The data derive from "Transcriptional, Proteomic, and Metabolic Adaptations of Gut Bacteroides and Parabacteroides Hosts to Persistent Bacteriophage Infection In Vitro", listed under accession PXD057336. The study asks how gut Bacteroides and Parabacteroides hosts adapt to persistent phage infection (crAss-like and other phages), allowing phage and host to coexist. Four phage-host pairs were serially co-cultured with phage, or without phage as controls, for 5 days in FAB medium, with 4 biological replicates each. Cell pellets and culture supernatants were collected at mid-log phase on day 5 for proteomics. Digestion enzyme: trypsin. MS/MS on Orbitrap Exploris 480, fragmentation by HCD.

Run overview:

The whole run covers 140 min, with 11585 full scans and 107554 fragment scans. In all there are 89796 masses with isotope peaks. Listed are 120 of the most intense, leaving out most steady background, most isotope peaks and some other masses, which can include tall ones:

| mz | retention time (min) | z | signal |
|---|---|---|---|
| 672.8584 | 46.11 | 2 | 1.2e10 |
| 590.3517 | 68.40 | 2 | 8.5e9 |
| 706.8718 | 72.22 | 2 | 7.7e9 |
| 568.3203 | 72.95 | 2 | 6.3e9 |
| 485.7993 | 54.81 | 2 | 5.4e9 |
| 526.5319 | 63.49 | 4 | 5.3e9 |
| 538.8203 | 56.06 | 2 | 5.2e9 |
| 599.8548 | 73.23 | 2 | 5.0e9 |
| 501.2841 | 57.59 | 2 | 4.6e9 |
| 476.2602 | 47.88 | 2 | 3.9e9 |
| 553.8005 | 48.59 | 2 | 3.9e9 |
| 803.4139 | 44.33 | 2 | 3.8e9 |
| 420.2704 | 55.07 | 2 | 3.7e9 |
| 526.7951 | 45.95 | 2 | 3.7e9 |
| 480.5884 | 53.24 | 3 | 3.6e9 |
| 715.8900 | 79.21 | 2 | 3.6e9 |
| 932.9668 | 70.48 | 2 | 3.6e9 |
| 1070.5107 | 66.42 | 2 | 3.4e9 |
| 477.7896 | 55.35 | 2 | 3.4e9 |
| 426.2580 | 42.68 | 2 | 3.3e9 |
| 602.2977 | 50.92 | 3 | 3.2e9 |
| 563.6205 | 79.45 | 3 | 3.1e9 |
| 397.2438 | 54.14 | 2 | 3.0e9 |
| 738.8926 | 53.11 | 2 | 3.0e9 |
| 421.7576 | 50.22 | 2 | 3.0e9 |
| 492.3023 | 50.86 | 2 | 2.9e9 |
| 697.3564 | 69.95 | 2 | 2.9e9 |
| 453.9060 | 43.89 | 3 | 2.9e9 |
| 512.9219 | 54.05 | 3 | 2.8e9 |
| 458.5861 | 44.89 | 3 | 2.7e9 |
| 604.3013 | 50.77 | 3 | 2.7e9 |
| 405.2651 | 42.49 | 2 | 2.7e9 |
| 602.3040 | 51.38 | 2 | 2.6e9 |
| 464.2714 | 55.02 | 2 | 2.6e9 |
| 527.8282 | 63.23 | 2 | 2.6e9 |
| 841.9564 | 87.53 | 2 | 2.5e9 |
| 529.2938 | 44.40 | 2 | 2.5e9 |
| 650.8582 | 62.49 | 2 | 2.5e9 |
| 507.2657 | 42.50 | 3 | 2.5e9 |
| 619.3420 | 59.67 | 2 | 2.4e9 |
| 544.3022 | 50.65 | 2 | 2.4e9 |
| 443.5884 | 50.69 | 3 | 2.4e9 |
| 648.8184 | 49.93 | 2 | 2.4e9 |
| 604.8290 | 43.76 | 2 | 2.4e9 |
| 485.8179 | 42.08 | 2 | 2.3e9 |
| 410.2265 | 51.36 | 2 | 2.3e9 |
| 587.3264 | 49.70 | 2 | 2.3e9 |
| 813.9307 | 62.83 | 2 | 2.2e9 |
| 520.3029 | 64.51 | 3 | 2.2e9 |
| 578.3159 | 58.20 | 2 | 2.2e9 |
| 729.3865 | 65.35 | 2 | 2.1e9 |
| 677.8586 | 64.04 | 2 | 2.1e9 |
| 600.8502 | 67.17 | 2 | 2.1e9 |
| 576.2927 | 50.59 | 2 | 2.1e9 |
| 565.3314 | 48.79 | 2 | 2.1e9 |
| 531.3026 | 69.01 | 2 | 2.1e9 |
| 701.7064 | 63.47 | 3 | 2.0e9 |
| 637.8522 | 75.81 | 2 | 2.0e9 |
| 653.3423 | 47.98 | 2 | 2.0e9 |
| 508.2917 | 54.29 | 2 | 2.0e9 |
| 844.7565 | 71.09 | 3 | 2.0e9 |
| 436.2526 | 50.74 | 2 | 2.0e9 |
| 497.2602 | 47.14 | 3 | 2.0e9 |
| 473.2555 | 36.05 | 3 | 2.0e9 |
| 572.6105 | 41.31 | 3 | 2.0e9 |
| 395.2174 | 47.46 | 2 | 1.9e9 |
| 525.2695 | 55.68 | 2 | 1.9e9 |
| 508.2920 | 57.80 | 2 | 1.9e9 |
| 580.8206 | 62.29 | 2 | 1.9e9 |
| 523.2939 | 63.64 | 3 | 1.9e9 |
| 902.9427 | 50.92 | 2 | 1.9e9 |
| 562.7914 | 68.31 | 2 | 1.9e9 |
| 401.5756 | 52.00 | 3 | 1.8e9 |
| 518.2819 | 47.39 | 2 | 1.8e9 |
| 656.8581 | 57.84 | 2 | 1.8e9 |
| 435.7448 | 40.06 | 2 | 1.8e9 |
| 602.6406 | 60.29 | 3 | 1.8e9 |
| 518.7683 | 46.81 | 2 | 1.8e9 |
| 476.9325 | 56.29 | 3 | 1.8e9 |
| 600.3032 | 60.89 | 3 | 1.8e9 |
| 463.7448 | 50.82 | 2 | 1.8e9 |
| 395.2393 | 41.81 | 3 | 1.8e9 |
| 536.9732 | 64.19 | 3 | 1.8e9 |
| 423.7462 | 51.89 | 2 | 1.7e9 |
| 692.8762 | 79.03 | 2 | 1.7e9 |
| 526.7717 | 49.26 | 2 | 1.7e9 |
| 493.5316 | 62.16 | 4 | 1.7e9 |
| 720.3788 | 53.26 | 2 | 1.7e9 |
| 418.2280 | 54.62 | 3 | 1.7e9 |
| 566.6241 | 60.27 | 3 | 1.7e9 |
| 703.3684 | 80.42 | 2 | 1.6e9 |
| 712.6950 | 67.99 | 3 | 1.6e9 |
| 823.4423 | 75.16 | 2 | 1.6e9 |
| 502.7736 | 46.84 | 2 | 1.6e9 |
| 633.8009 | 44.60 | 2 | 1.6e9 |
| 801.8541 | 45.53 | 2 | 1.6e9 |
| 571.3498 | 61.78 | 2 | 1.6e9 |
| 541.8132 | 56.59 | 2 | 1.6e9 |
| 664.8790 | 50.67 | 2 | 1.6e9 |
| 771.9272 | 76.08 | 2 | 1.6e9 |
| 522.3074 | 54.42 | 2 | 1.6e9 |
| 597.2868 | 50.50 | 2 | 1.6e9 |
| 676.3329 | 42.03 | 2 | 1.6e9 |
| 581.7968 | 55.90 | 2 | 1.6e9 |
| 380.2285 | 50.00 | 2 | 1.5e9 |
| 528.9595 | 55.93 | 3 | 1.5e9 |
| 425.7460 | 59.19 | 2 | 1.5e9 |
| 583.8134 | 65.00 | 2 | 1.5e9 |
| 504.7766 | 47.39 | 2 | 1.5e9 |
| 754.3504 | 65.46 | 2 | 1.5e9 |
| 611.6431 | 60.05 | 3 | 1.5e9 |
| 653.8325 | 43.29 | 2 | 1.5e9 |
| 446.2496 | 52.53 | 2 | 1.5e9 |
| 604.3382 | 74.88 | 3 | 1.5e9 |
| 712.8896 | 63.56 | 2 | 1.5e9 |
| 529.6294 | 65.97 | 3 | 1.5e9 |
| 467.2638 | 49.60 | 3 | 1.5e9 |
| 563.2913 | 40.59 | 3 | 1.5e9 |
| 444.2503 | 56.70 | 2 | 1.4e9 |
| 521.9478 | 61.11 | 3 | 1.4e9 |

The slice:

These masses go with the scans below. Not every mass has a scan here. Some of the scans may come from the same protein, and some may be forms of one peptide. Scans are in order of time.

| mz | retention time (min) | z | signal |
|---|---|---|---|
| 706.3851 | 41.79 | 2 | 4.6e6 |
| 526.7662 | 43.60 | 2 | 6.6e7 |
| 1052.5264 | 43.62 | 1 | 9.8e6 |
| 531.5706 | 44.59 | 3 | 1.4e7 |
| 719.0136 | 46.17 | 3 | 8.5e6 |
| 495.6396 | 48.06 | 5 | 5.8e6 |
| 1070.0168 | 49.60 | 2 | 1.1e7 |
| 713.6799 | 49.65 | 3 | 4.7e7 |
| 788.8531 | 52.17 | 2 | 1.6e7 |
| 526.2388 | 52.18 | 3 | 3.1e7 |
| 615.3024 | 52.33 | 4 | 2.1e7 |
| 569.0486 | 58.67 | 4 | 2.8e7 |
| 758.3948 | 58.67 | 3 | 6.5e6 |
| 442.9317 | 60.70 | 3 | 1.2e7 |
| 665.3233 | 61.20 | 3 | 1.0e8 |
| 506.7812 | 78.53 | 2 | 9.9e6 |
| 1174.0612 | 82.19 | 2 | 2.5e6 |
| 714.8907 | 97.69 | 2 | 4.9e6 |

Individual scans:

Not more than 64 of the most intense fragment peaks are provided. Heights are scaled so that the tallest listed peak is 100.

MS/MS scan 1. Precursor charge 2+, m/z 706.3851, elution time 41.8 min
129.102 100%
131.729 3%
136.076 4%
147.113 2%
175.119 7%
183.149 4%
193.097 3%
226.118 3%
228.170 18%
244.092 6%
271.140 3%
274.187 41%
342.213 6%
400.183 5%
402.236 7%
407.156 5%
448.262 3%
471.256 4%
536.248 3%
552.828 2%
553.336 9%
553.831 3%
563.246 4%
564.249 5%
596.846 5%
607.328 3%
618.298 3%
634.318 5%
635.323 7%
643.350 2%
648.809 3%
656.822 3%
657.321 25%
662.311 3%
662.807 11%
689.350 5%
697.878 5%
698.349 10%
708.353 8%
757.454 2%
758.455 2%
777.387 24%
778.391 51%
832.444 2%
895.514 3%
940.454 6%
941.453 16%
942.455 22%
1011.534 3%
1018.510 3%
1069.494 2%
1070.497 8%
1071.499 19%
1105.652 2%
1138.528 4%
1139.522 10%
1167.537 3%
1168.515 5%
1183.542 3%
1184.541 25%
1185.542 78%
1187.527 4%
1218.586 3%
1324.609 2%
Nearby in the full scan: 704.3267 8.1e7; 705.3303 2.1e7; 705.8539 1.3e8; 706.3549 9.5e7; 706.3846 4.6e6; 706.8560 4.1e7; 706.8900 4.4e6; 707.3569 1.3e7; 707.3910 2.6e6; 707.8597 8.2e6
Interpretation: GYSPLHNLKPGTK
Confidence: 0.90
Annotated peaks: 129.102 y1-18 | 136.076 immonium Y | 147.113 y1 | 193.097 a2 | 402.236 y4 | 552.828 y10^2 | 697.878 precursor-17^2 | 757.454 y7
Probably mixed in: VKNEYPQYDVR, 2+, precursor 705.85. Ions: 175.119 y1 | 228.170 b2 | 274.187 y2 | 342.213 b3 | 471.256 b4 | 634.318 b5 | 777.387 y6 | 940.454 y7 | 1069.494 y8 | 1183.542 y9

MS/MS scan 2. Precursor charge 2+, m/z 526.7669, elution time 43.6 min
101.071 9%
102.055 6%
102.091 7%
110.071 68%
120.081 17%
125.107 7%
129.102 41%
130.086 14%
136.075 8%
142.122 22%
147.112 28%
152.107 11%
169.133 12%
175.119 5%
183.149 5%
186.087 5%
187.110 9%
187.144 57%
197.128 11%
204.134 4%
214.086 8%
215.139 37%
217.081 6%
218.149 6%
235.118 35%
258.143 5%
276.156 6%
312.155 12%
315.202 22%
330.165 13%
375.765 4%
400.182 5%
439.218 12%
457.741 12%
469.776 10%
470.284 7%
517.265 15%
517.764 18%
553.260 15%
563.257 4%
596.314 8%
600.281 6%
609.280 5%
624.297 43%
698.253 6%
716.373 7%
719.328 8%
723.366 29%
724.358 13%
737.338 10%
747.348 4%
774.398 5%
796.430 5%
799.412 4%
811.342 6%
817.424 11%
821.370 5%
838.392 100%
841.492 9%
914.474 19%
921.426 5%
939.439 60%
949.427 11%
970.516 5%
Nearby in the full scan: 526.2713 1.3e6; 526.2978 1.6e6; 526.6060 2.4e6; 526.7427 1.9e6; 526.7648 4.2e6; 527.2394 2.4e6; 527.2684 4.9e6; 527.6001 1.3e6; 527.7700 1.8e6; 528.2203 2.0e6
Interpretation: LTDVANYEK
Confidence: 0.99
Annotated peaks: 102.055 immonium E | 129.102 y1-18 | 130.086 y1-17 | 136.075 immonium Y | 147.112 y1 | 186.087 internal AN | 187.144 a2 | 197.128 b2-18 | 215.139 b2 | 217.081 internal TD | 258.143 y2-18 | 276.156 y2 | 312.155 b3-18 | 330.165 b3 | 400.182 internal DVAN | 439.218 y3 | 517.764 precursor-18^2 | 553.260 y4 | 624.297 y5 | 723.366 y6 | 821.370 y7-17 | 838.392 y7 | 921.426 y8-18 | 939.439 y8

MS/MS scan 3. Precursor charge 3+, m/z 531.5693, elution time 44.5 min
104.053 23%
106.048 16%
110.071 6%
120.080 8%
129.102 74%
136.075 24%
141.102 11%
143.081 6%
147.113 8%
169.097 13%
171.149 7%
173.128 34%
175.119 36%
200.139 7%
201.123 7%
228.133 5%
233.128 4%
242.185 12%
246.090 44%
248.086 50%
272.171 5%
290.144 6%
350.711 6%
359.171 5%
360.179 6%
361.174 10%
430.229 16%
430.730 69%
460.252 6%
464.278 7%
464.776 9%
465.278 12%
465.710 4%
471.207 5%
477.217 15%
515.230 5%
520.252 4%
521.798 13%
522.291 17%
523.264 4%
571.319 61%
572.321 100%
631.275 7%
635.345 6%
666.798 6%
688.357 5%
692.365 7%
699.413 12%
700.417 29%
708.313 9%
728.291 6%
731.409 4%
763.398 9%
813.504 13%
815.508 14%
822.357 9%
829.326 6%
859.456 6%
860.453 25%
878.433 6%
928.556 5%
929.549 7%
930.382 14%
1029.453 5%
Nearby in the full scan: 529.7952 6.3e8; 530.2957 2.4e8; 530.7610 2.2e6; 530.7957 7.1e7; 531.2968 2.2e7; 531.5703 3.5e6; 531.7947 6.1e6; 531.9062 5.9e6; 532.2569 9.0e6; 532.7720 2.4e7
Interpretation: YPATMVTTADHDDR
Confidence: 0.90
Annotated peaks: 104.053 immonium M | 110.071 immonium H | 136.075 immonium Y | 175.119 y1 | 233.128 a2 | 290.144 y2 | 477.217 y13^3 | 515.230 y9^2 | 631.275 y11^2 | 666.798 y12^2 | 728.291 y6 | 930.382 y8 | 1029.453 y9

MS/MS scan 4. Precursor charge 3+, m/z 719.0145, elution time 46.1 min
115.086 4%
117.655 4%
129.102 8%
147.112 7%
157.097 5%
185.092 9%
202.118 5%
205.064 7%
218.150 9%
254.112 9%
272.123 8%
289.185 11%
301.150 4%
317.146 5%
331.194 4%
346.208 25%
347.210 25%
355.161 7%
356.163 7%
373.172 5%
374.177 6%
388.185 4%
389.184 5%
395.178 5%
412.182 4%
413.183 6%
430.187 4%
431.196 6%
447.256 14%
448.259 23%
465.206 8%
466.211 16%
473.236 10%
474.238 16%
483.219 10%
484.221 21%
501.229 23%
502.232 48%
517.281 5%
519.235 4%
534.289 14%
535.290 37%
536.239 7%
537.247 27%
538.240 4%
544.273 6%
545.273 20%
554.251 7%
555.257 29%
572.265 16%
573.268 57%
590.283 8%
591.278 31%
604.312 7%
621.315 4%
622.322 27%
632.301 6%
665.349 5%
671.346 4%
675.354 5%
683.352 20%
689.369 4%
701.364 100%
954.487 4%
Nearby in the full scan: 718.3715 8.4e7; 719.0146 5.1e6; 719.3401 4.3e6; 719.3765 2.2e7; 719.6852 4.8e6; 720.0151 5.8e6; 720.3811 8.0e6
Interpretation: M(ox)GTPQSQDQLVYQNPAHPK
Confidence: 0.60
Could also be: other (0.40)
Annotated peaks: 129.102 y1-18 | 147.112 y1 | 205.064 b2 | 954.487 y8

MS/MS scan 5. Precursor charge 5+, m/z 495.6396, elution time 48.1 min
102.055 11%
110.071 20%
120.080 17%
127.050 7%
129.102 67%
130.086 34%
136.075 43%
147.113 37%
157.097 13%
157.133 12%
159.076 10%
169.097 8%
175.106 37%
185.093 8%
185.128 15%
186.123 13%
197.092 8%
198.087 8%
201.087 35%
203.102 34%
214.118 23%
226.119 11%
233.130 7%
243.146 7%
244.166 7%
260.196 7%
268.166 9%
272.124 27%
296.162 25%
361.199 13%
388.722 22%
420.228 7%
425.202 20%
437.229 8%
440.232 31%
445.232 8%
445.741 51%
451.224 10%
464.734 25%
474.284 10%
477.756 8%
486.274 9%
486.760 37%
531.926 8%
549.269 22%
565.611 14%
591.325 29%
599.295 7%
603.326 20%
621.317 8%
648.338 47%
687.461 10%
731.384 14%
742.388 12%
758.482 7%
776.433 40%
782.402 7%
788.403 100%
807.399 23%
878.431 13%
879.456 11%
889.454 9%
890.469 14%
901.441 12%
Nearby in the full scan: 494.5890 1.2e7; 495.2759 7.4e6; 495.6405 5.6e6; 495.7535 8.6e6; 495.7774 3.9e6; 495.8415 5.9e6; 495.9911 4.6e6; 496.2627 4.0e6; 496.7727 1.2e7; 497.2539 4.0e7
Interpretation: YPATM(ox)VTTADHDDRVVPAHSFK
Confidence: 0.60
Could also be: other (0.40)
Annotated peaks: 110.071 immonium H | 120.080 immonium F | 129.102 y1-18 | 130.086 y1-17 | 136.075 immonium Y | 147.113 y1 | 233.130 a2 | 531.926 y14^3 | 565.611 y15^3 | 599.295 y16^3
Probably mixed in: TTGQEIWR, 2+, precursor 495.75. Ions: 203.102 b2 | 361.199 y2 | 474.284 y3 | 603.326 y4 | 731.384 y5 | 788.403 y6 | 889.454 y7

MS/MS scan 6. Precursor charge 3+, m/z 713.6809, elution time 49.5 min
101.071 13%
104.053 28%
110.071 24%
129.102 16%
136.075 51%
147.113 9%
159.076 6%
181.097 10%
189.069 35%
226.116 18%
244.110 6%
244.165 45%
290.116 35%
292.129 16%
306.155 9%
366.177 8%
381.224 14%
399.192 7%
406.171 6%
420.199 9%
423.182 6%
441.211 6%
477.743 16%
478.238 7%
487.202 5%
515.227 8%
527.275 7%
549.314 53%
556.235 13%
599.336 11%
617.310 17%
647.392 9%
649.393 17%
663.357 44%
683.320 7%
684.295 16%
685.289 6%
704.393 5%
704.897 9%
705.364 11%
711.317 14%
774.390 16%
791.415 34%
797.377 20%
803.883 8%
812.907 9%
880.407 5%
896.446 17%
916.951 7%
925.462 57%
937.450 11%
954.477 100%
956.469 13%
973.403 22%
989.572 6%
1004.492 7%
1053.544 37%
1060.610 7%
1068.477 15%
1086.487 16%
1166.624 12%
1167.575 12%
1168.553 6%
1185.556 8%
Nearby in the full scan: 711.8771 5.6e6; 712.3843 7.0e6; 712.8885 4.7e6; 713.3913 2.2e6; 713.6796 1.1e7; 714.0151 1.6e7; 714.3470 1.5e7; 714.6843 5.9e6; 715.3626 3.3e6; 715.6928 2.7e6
Interpretation: MGTPQSQDQLVYQNPAHPK
Confidence: 0.99
Annotated peaks: 101.071 immonium Q | 104.053 immonium M | 110.071 immonium H | 129.102 y1-18 | 136.075 immonium Y | 147.113 y1 | 159.076 internal GT | 189.069 b2 | 244.165 y2 | 290.116 b3 | 292.129 internal YQ | 306.155 internal PAH | 381.224 y3 | 406.171 internal YQN | 420.199 internal NPAH | 441.211 internal PQSQ | 477.743 y8^2 | 515.227 b5 | 527.275 y9^2 | 549.314 y5 | 556.235 internal PQSQD | 617.310 y16^3 | 663.357 y6 | 684.295 internal PQSQDQ | 705.364 y12^2 | 774.390 y7-17 | 791.415 y7 | 812.907 y14^2 | 916.951 y16-17^2 | 925.462 y16^2 | 937.450 y8-17 | 954.477 y8 | 973.403 b9 | 1004.492 y18^2 | 1053.544 y9 | 1068.477 b10-18 | 1086.487 b10 | 1166.624 y10 | 1185.556 b11

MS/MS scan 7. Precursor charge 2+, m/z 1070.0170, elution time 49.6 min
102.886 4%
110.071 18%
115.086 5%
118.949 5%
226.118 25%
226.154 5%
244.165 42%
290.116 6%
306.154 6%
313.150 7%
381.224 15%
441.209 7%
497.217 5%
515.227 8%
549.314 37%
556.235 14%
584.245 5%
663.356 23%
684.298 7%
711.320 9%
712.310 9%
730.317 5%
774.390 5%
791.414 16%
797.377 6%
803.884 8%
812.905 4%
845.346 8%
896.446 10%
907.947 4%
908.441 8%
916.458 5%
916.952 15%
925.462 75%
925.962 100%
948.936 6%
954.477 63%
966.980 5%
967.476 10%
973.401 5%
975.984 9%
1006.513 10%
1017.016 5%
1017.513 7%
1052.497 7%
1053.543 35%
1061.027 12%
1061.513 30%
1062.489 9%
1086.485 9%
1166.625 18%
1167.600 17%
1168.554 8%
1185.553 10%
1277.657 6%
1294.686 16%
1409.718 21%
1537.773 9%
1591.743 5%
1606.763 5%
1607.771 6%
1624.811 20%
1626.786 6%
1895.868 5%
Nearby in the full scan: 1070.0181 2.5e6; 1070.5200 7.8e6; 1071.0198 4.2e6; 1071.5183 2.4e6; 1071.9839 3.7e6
The same neutral mass as scan 6, in a different charge state and at about the same time. Shared peaks include that scan's y5, y6, y7, y8, y9, y10, y14^2 and y16^2.
Interpretation: MGTPQSQDQLVYQNPAHPK
Confidence: 0.99
Annotated peaks: 110.071 immonium H | 226.118 internal PQ | 226.154 y2-18 | 244.165 y2 | 290.116 b3 | 306.154 internal PAH | 313.150 internal PQS | 381.224 y3 | 441.209 internal PQSQ | 497.217 b5-18 | 515.227 b5 | 549.314 y5 | 556.235 internal PQSQD | 584.245 b6-18 | 663.356 y6 | 684.298 internal PQSQDQ | 712.310 b7-18 | 730.317 b7 | 774.390 y7-17 | 791.414 y7 | 812.905 y14^2 | 845.346 b8 | 916.458 y16-18^2 | 916.952 y16-17^2 | 925.462 y16^2 | 925.962 y16^2+i | 954.477 y8 | 966.980 y17-18^2 | 967.476 y17-17^2 | 973.401 b9 | 975.984 y17^2 | 1053.543 y9 | 1086.485 b10 | 1166.625 y10 | 1185.553 b11 | 1277.657 y11-17 | 1294.686 y11 | 1409.718 y12 | 1537.773 y13 | 1607.771 y14-17 | 1624.811 y14 | 1895.868 b17

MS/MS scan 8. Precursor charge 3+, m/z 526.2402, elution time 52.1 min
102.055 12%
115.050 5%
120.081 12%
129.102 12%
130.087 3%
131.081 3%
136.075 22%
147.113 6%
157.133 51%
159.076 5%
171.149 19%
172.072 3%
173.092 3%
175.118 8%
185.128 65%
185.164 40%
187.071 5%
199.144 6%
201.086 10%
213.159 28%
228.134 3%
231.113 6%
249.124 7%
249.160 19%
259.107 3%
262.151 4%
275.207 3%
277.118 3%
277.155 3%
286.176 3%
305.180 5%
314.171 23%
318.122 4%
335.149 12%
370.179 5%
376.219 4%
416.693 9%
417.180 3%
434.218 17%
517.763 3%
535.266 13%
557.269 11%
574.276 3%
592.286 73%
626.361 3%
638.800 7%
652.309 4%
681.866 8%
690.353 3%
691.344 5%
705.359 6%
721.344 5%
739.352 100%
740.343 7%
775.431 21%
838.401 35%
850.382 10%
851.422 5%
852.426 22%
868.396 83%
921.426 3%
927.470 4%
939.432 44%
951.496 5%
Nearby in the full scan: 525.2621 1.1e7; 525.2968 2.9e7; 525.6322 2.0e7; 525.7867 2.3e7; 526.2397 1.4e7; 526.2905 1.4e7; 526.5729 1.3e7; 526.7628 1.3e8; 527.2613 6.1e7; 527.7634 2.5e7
Interpretation: GGGEYGEDWHIAGTK
Confidence: 0.90
Annotated peaks: 102.055 immonium E | 115.050 b2 | 129.102 y1-18 | 130.087 y1-17 | 136.075 immonium Y | 147.113 y1 | 172.072 b3 | 305.180 y3 | 376.219 y4 | 557.269 y10^2 | 626.361 y6 | 638.800 y11^2 | 927.470 y8
Probably mixed in: IAEFGTVC(cam)R, 2+, precursor 526.76. Ions: 175.118 y1 | 185.128 b2 | 314.171 b3 | 335.149 y2 | 434.218 y3 | 535.266 y4 | 592.286 y5 | 739.352 y6 | 868.396 y7 | 939.432 y8

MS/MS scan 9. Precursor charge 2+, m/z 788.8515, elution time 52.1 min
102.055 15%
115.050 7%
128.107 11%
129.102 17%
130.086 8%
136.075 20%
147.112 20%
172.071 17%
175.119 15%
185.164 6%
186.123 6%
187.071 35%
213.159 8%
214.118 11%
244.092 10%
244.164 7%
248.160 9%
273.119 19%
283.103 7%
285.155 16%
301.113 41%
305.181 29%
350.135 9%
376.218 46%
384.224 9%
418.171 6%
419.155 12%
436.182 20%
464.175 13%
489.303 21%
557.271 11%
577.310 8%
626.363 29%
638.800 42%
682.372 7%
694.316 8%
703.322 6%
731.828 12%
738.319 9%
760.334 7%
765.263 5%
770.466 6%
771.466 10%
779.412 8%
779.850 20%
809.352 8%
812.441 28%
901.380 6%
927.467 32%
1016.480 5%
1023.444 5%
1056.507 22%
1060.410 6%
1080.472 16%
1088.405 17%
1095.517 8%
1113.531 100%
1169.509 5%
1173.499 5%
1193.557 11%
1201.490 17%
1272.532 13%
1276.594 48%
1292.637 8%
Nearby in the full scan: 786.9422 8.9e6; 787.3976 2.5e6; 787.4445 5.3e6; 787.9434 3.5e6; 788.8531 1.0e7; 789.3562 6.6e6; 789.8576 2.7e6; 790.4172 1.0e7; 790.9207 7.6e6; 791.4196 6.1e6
Same neutral mass as scan 8, at another charge and at about the same time. Recurring here: that scan's b3, y1, y3, y4, y6, y8, y10^2 and y11^2.
Interpretation: GGGEYGEDWHIAGTK
Confidence: 0.99
Annotated peaks: 102.055 immonium E | 115.050 b2 | 129.102 y1-18 | 130.086 y1-17 | 136.075 immonium Y | 147.112 y1 | 172.071 b3 | 187.071 internal GE | 244.092 internal GGE | 248.160 y2 | 273.119 a4 | 283.103 b4-18 | 301.113 b4 | 305.181 y3 | 350.135 internal GEY | 376.218 y4 | 436.182 a5 | 464.175 b5 | 489.303 y5 | 557.271 y10^2 | 626.363 y6 | 638.800 y11^2 | 694.316 y12-18^2 | 703.322 y12^2 | 731.828 y13^2 | 765.263 b8 | 779.850 precursor-18^2 | 812.441 y7 | 927.467 y8 | 1056.507 y9 | 1060.410 a10 | 1088.405 b10 | 1095.517 y10-18 | 1113.531 y10 | 1173.499 a11 | 1201.490 b11 | 1272.532 b12 | 1276.594 y11

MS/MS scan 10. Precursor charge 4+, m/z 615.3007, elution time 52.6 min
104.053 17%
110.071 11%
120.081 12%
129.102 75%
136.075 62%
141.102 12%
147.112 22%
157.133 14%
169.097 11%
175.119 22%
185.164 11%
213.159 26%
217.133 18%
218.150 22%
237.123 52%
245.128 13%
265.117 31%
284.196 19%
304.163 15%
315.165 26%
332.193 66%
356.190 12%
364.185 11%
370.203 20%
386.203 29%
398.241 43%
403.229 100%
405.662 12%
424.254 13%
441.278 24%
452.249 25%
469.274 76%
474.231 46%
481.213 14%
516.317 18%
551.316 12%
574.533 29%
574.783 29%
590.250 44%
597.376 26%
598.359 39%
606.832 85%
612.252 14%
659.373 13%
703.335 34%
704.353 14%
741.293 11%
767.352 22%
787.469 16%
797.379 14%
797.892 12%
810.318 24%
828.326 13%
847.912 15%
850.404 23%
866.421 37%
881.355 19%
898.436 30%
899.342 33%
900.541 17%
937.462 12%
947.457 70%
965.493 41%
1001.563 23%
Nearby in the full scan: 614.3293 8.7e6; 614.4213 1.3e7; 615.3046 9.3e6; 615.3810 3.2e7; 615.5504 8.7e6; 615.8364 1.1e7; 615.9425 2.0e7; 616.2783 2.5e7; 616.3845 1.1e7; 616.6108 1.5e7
Interpretation: YPATMVTTADHDDRVVPAHSFK
Confidence: 0.60
Could also be: other (0.40)
Annotated peaks: 104.053 immonium M | 110.071 immonium H | 120.081 immonium F | 129.102 y1-18 | 136.075 immonium Y | 147.112 y1 | 304.163 a3 | 364.185 y3-17 | 574.533 y21^4 | 574.783 y21^4+i | 704.353 y12^2 | 847.912 y15^2 | 898.436 y16^2
Probably mixed in: HQSQMESAPFLGNDER, 3+, precursor 615.94. Ions: 175.119 y1 | 481.213 b4 | 590.250 y5 | 612.252 b5 | 703.335 y6 | 741.293 b6 | 828.326 b7 | 850.404 y7 | 947.457 y8

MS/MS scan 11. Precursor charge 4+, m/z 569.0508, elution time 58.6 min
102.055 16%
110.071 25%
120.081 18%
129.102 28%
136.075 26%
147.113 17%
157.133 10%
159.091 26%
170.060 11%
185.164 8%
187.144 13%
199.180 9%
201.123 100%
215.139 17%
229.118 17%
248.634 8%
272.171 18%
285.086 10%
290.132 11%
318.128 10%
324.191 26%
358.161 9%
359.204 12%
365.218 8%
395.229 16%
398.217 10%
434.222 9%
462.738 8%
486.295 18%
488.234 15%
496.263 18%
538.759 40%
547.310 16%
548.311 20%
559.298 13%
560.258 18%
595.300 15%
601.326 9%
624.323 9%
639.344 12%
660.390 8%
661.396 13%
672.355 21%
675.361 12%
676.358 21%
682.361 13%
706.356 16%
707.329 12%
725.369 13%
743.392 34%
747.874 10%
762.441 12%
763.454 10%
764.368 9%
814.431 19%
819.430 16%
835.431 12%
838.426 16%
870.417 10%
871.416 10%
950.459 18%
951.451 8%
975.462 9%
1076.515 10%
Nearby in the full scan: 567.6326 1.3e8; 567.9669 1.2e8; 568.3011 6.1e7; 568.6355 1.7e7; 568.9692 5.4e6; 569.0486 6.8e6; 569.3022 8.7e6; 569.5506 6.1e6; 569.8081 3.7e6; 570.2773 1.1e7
Interpretation: DIELKDKELITSYTQHSPR
Confidence: 0.99
Annotated peaks: 102.055 immonium E | 110.071 immonium H | 136.075 immonium Y | 201.123 a2 | 229.118 b2 | 248.634 y4^2 | 272.171 y2 | 358.161 b3 | 359.204 y3 | 488.234 y8^2 | 496.263 y4 | 538.759 y9^2 | 595.300 y10^2 | 624.323 y5 | 639.344 y16^3 | 682.361 y17^3 | 725.369 y6 | 870.417 y7-18 | 871.416 y7-18+i | 975.462 y8 | 1076.515 y9
Probably mixed in: LFHPSTGEATLIEGTK, 3+, precursor 567.63. Ions: 147.113 y1 | 398.217 b3 | 434.222 y4 | 547.310 y5 | 660.390 y6

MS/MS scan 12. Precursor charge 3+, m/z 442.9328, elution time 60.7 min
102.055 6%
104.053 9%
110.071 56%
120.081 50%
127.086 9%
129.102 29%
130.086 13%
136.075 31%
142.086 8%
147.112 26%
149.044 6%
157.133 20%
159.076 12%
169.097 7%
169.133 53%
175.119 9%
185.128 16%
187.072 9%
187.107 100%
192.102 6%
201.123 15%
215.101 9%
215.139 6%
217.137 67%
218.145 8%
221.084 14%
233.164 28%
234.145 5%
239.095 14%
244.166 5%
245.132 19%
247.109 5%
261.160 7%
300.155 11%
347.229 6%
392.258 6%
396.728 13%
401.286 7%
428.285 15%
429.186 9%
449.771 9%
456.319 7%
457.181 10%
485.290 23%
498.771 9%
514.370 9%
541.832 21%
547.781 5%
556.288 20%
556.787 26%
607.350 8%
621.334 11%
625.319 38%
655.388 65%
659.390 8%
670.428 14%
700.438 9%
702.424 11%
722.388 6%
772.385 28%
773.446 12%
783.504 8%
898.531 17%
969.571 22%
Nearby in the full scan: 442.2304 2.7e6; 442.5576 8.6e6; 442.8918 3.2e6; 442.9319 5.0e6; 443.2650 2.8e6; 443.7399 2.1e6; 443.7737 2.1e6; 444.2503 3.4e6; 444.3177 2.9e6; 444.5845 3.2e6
Interpretation: LMIADINKPALK
Confidence: 0.99
Annotated peaks: 104.053 immonium M | 129.102 y1-18 | 130.086 y1-17 | 147.112 y1 | 217.137 a2 | 245.132 b2 | 300.155 internal IAD | 392.258 y7^2 | 428.285 y4 | 449.771 y8^2 | 485.290 y9^2 | 541.832 y10^2 | 607.350 y11^2 | 670.428 y6 | 783.504 y7 | 898.531 y8 | 969.571 y9

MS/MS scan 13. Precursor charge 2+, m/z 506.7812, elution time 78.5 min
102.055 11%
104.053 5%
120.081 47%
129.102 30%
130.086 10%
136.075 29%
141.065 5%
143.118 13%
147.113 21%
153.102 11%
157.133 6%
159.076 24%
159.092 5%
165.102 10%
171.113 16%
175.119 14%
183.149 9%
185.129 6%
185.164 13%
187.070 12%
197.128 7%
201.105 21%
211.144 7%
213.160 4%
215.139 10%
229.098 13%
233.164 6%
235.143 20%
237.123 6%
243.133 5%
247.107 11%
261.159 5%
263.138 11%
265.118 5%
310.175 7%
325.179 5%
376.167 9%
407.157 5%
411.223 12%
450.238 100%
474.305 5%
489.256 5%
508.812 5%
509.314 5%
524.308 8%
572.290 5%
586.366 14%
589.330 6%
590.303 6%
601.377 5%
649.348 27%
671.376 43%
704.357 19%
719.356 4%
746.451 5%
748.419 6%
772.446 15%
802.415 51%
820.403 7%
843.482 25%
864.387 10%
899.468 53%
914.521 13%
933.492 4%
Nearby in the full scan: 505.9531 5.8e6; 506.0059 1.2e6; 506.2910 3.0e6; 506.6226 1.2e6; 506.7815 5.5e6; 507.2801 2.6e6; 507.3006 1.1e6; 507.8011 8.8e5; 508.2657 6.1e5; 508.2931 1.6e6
Interpretation: IPMFLTYK
Confidence: 0.99
Annotated peaks: 104.053 immonium M | 120.081 immonium F | 129.102 y1-18 | 130.086 y1-17 | 136.075 immonium Y | 147.113 y1 | 183.149 a2 | 197.128 internal LT-18 | 201.105 internal PM-28 | 211.144 b2 | 215.139 internal LT | 229.098 internal PM | 233.164 internal FL-28 | 237.123 internal TY-28 | 247.107 internal TY-18 | 261.159 internal FL | 265.118 internal TY | 310.175 y2 | 376.167 internal PMF | 411.223 y3 | 450.238 y7^2 | 489.256 b4 | 524.308 y4 | 590.303 internal PMFLT | 671.376 y5 | 802.415 y6 | 899.468 y7

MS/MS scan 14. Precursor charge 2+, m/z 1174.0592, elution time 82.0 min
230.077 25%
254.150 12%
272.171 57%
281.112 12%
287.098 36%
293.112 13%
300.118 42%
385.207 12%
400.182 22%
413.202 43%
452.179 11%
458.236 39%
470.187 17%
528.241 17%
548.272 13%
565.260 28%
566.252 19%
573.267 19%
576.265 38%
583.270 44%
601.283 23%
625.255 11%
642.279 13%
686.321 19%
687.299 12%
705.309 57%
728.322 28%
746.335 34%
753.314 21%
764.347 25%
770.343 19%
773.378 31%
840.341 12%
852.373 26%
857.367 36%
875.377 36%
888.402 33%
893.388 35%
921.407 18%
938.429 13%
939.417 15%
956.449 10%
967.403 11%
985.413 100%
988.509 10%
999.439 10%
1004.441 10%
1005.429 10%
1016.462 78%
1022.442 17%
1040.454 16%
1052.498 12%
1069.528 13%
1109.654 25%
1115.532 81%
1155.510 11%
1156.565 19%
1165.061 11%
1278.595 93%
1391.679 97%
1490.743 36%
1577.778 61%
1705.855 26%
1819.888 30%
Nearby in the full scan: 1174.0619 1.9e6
Interpretation: NDGLQNQSVLYVQDSLDGEPR
Confidence: 0.99
Annotated peaks: 230.077 b2 | 272.171 y2 | 287.098 b3 | 400.182 b4 | 458.236 y4 | 528.241 b5 | 573.267 y5 | 625.255 b6-17 | 642.279 b6 | 753.314 b7-17 | 770.343 b7 | 773.378 y7 | 840.341 b8-17 | 857.367 b8 | 888.402 y8 | 938.429 b9-18 | 939.417 b9-17 | 956.449 b9 | 999.439 y9-17 | 1016.462 y9 | 1052.498 b10-17 | 1069.528 b10 | 1115.532 y10 | 1165.061 precursor-18^2 | 1278.595 y11 | 1391.679 y12 | 1490.743 y13 | 1577.778 y14 | 1819.888 y16

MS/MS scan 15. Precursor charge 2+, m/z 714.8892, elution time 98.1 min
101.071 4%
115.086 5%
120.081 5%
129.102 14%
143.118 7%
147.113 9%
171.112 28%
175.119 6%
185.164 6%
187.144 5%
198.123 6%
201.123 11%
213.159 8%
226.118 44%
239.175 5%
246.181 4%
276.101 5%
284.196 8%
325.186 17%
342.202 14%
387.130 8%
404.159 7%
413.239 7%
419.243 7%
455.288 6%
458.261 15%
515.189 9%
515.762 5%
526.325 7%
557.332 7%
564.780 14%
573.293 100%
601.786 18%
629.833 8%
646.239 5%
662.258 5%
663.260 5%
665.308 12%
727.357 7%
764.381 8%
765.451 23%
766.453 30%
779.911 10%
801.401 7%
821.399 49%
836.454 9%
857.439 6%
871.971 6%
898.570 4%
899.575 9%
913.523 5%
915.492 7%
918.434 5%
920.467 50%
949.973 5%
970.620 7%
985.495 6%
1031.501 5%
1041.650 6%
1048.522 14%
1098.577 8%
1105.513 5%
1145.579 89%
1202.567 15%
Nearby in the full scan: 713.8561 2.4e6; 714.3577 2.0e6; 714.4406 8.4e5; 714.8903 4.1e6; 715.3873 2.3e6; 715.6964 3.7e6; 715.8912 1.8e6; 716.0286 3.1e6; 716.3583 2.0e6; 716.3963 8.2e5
Interpretation: VAIPQVGVMDMLR
Confidence: 0.99
Annotated peaks: 101.071 immonium Q | 143.118 a2 | 171.112 b2 | 175.119 y1 | 198.123 internal PQ-28 | 226.118 internal PQ | 284.196 b3 | 325.186 internal PQV | 419.243 y3 | 515.762 y9-18^2 | 564.780 y10-17^2 | 573.293 y10^2 | 629.833 y11^2 | 665.308 y5 | 764.381 y6 | 821.399 y7 | 920.467 y8 | 1031.501 y9-17 | 1048.522 y9 | 1145.579 y10
Probably mixed in: RLETVEEAGIKEGDEIEVK, 3+, precursor 715.37. Ions: 147.113 y1 | 246.181 y2 | 857.439 b7 | 918.434 y8 | 985.495 b9 | 1098.577 b10

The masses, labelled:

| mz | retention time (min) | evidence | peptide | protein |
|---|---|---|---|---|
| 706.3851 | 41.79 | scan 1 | GYSPLHNLKPGTK | prolyl oligopeptidase (A0A4Q5HE69) |
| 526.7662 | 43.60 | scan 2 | LTDVANYEK | prolyl oligopeptidase (A0A4Q5HE69) |
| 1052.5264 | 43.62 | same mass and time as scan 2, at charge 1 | LTDVANYEK | prolyl oligopeptidase (A0A4Q5HE69) |
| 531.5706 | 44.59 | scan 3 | YPATMVTTADHDDR | prolyl oligopeptidase (A0A4Q5HE69) |
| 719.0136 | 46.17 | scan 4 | M(ox)GTPQSQDQLVYQNPAHPK (uncertain) | prolyl oligopeptidase (A0A4Q5HE69), if the peptide is right |
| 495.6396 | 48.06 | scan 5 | YPATM(ox)VTTADHDDRVVPAHSFK (uncertain) | prolyl oligopeptidase (A0A4Q5HE69), if the peptide is right |
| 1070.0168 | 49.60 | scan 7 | MGTPQSQDQLVYQNPAHPK | prolyl oligopeptidase (A0A4Q5HE69) |
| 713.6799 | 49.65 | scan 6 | MGTPQSQDQLVYQNPAHPK | prolyl oligopeptidase (A0A4Q5HE69) |
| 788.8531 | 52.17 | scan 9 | GGGEYGEDWHIAGTK | prolyl oligopeptidase (A0A4Q5HE69) |
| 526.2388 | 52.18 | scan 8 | GGGEYGEDWHIAGTK | prolyl oligopeptidase (A0A4Q5HE69) |
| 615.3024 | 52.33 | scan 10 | YPATMVTTADHDDRVVPAHSFK (uncertain) | prolyl oligopeptidase (A0A4Q5HE69), if the peptide is right |
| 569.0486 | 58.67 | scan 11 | DIELKDKELITSYTQHSPR | DUF2156 domain-containing protein (A0A415AJI9) |
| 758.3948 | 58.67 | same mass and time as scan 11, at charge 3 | DIELKDKELITSYTQHSPR | DUF2156 domain-containing protein (A0A415AJI9) |
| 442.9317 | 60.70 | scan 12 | LMIADINKPALK | prolyl oligopeptidase (A0A4Q5HE69) |
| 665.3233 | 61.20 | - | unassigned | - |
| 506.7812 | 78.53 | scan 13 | IPMFLTYK | prolyl oligopeptidase (A0A4Q5HE69) |
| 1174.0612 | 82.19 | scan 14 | NDGLQNQSVLYVQDSLDGEPR | prolyl oligopeptidase (A0A4Q5HE69) |
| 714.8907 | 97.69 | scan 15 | VAIPQVGVMDMLR | prolyl oligopeptidase (A0A4Q5HE69) |

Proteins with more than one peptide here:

- Scans 1, 2, 3, 6, 7, 8, 9, 12, 13, 14 and 15: 9 peptides of prolyl oligopeptidase (EAJ06_14070, A0A4Q5HE69, Bacteroides intestinalis). These scans cover residues 84-92, 108-128, 228-246, 319-330, 450-457, 505-519, 572-584 and 613-639 of its 702 residues. Scans 4, 5 and 10 may belong here too.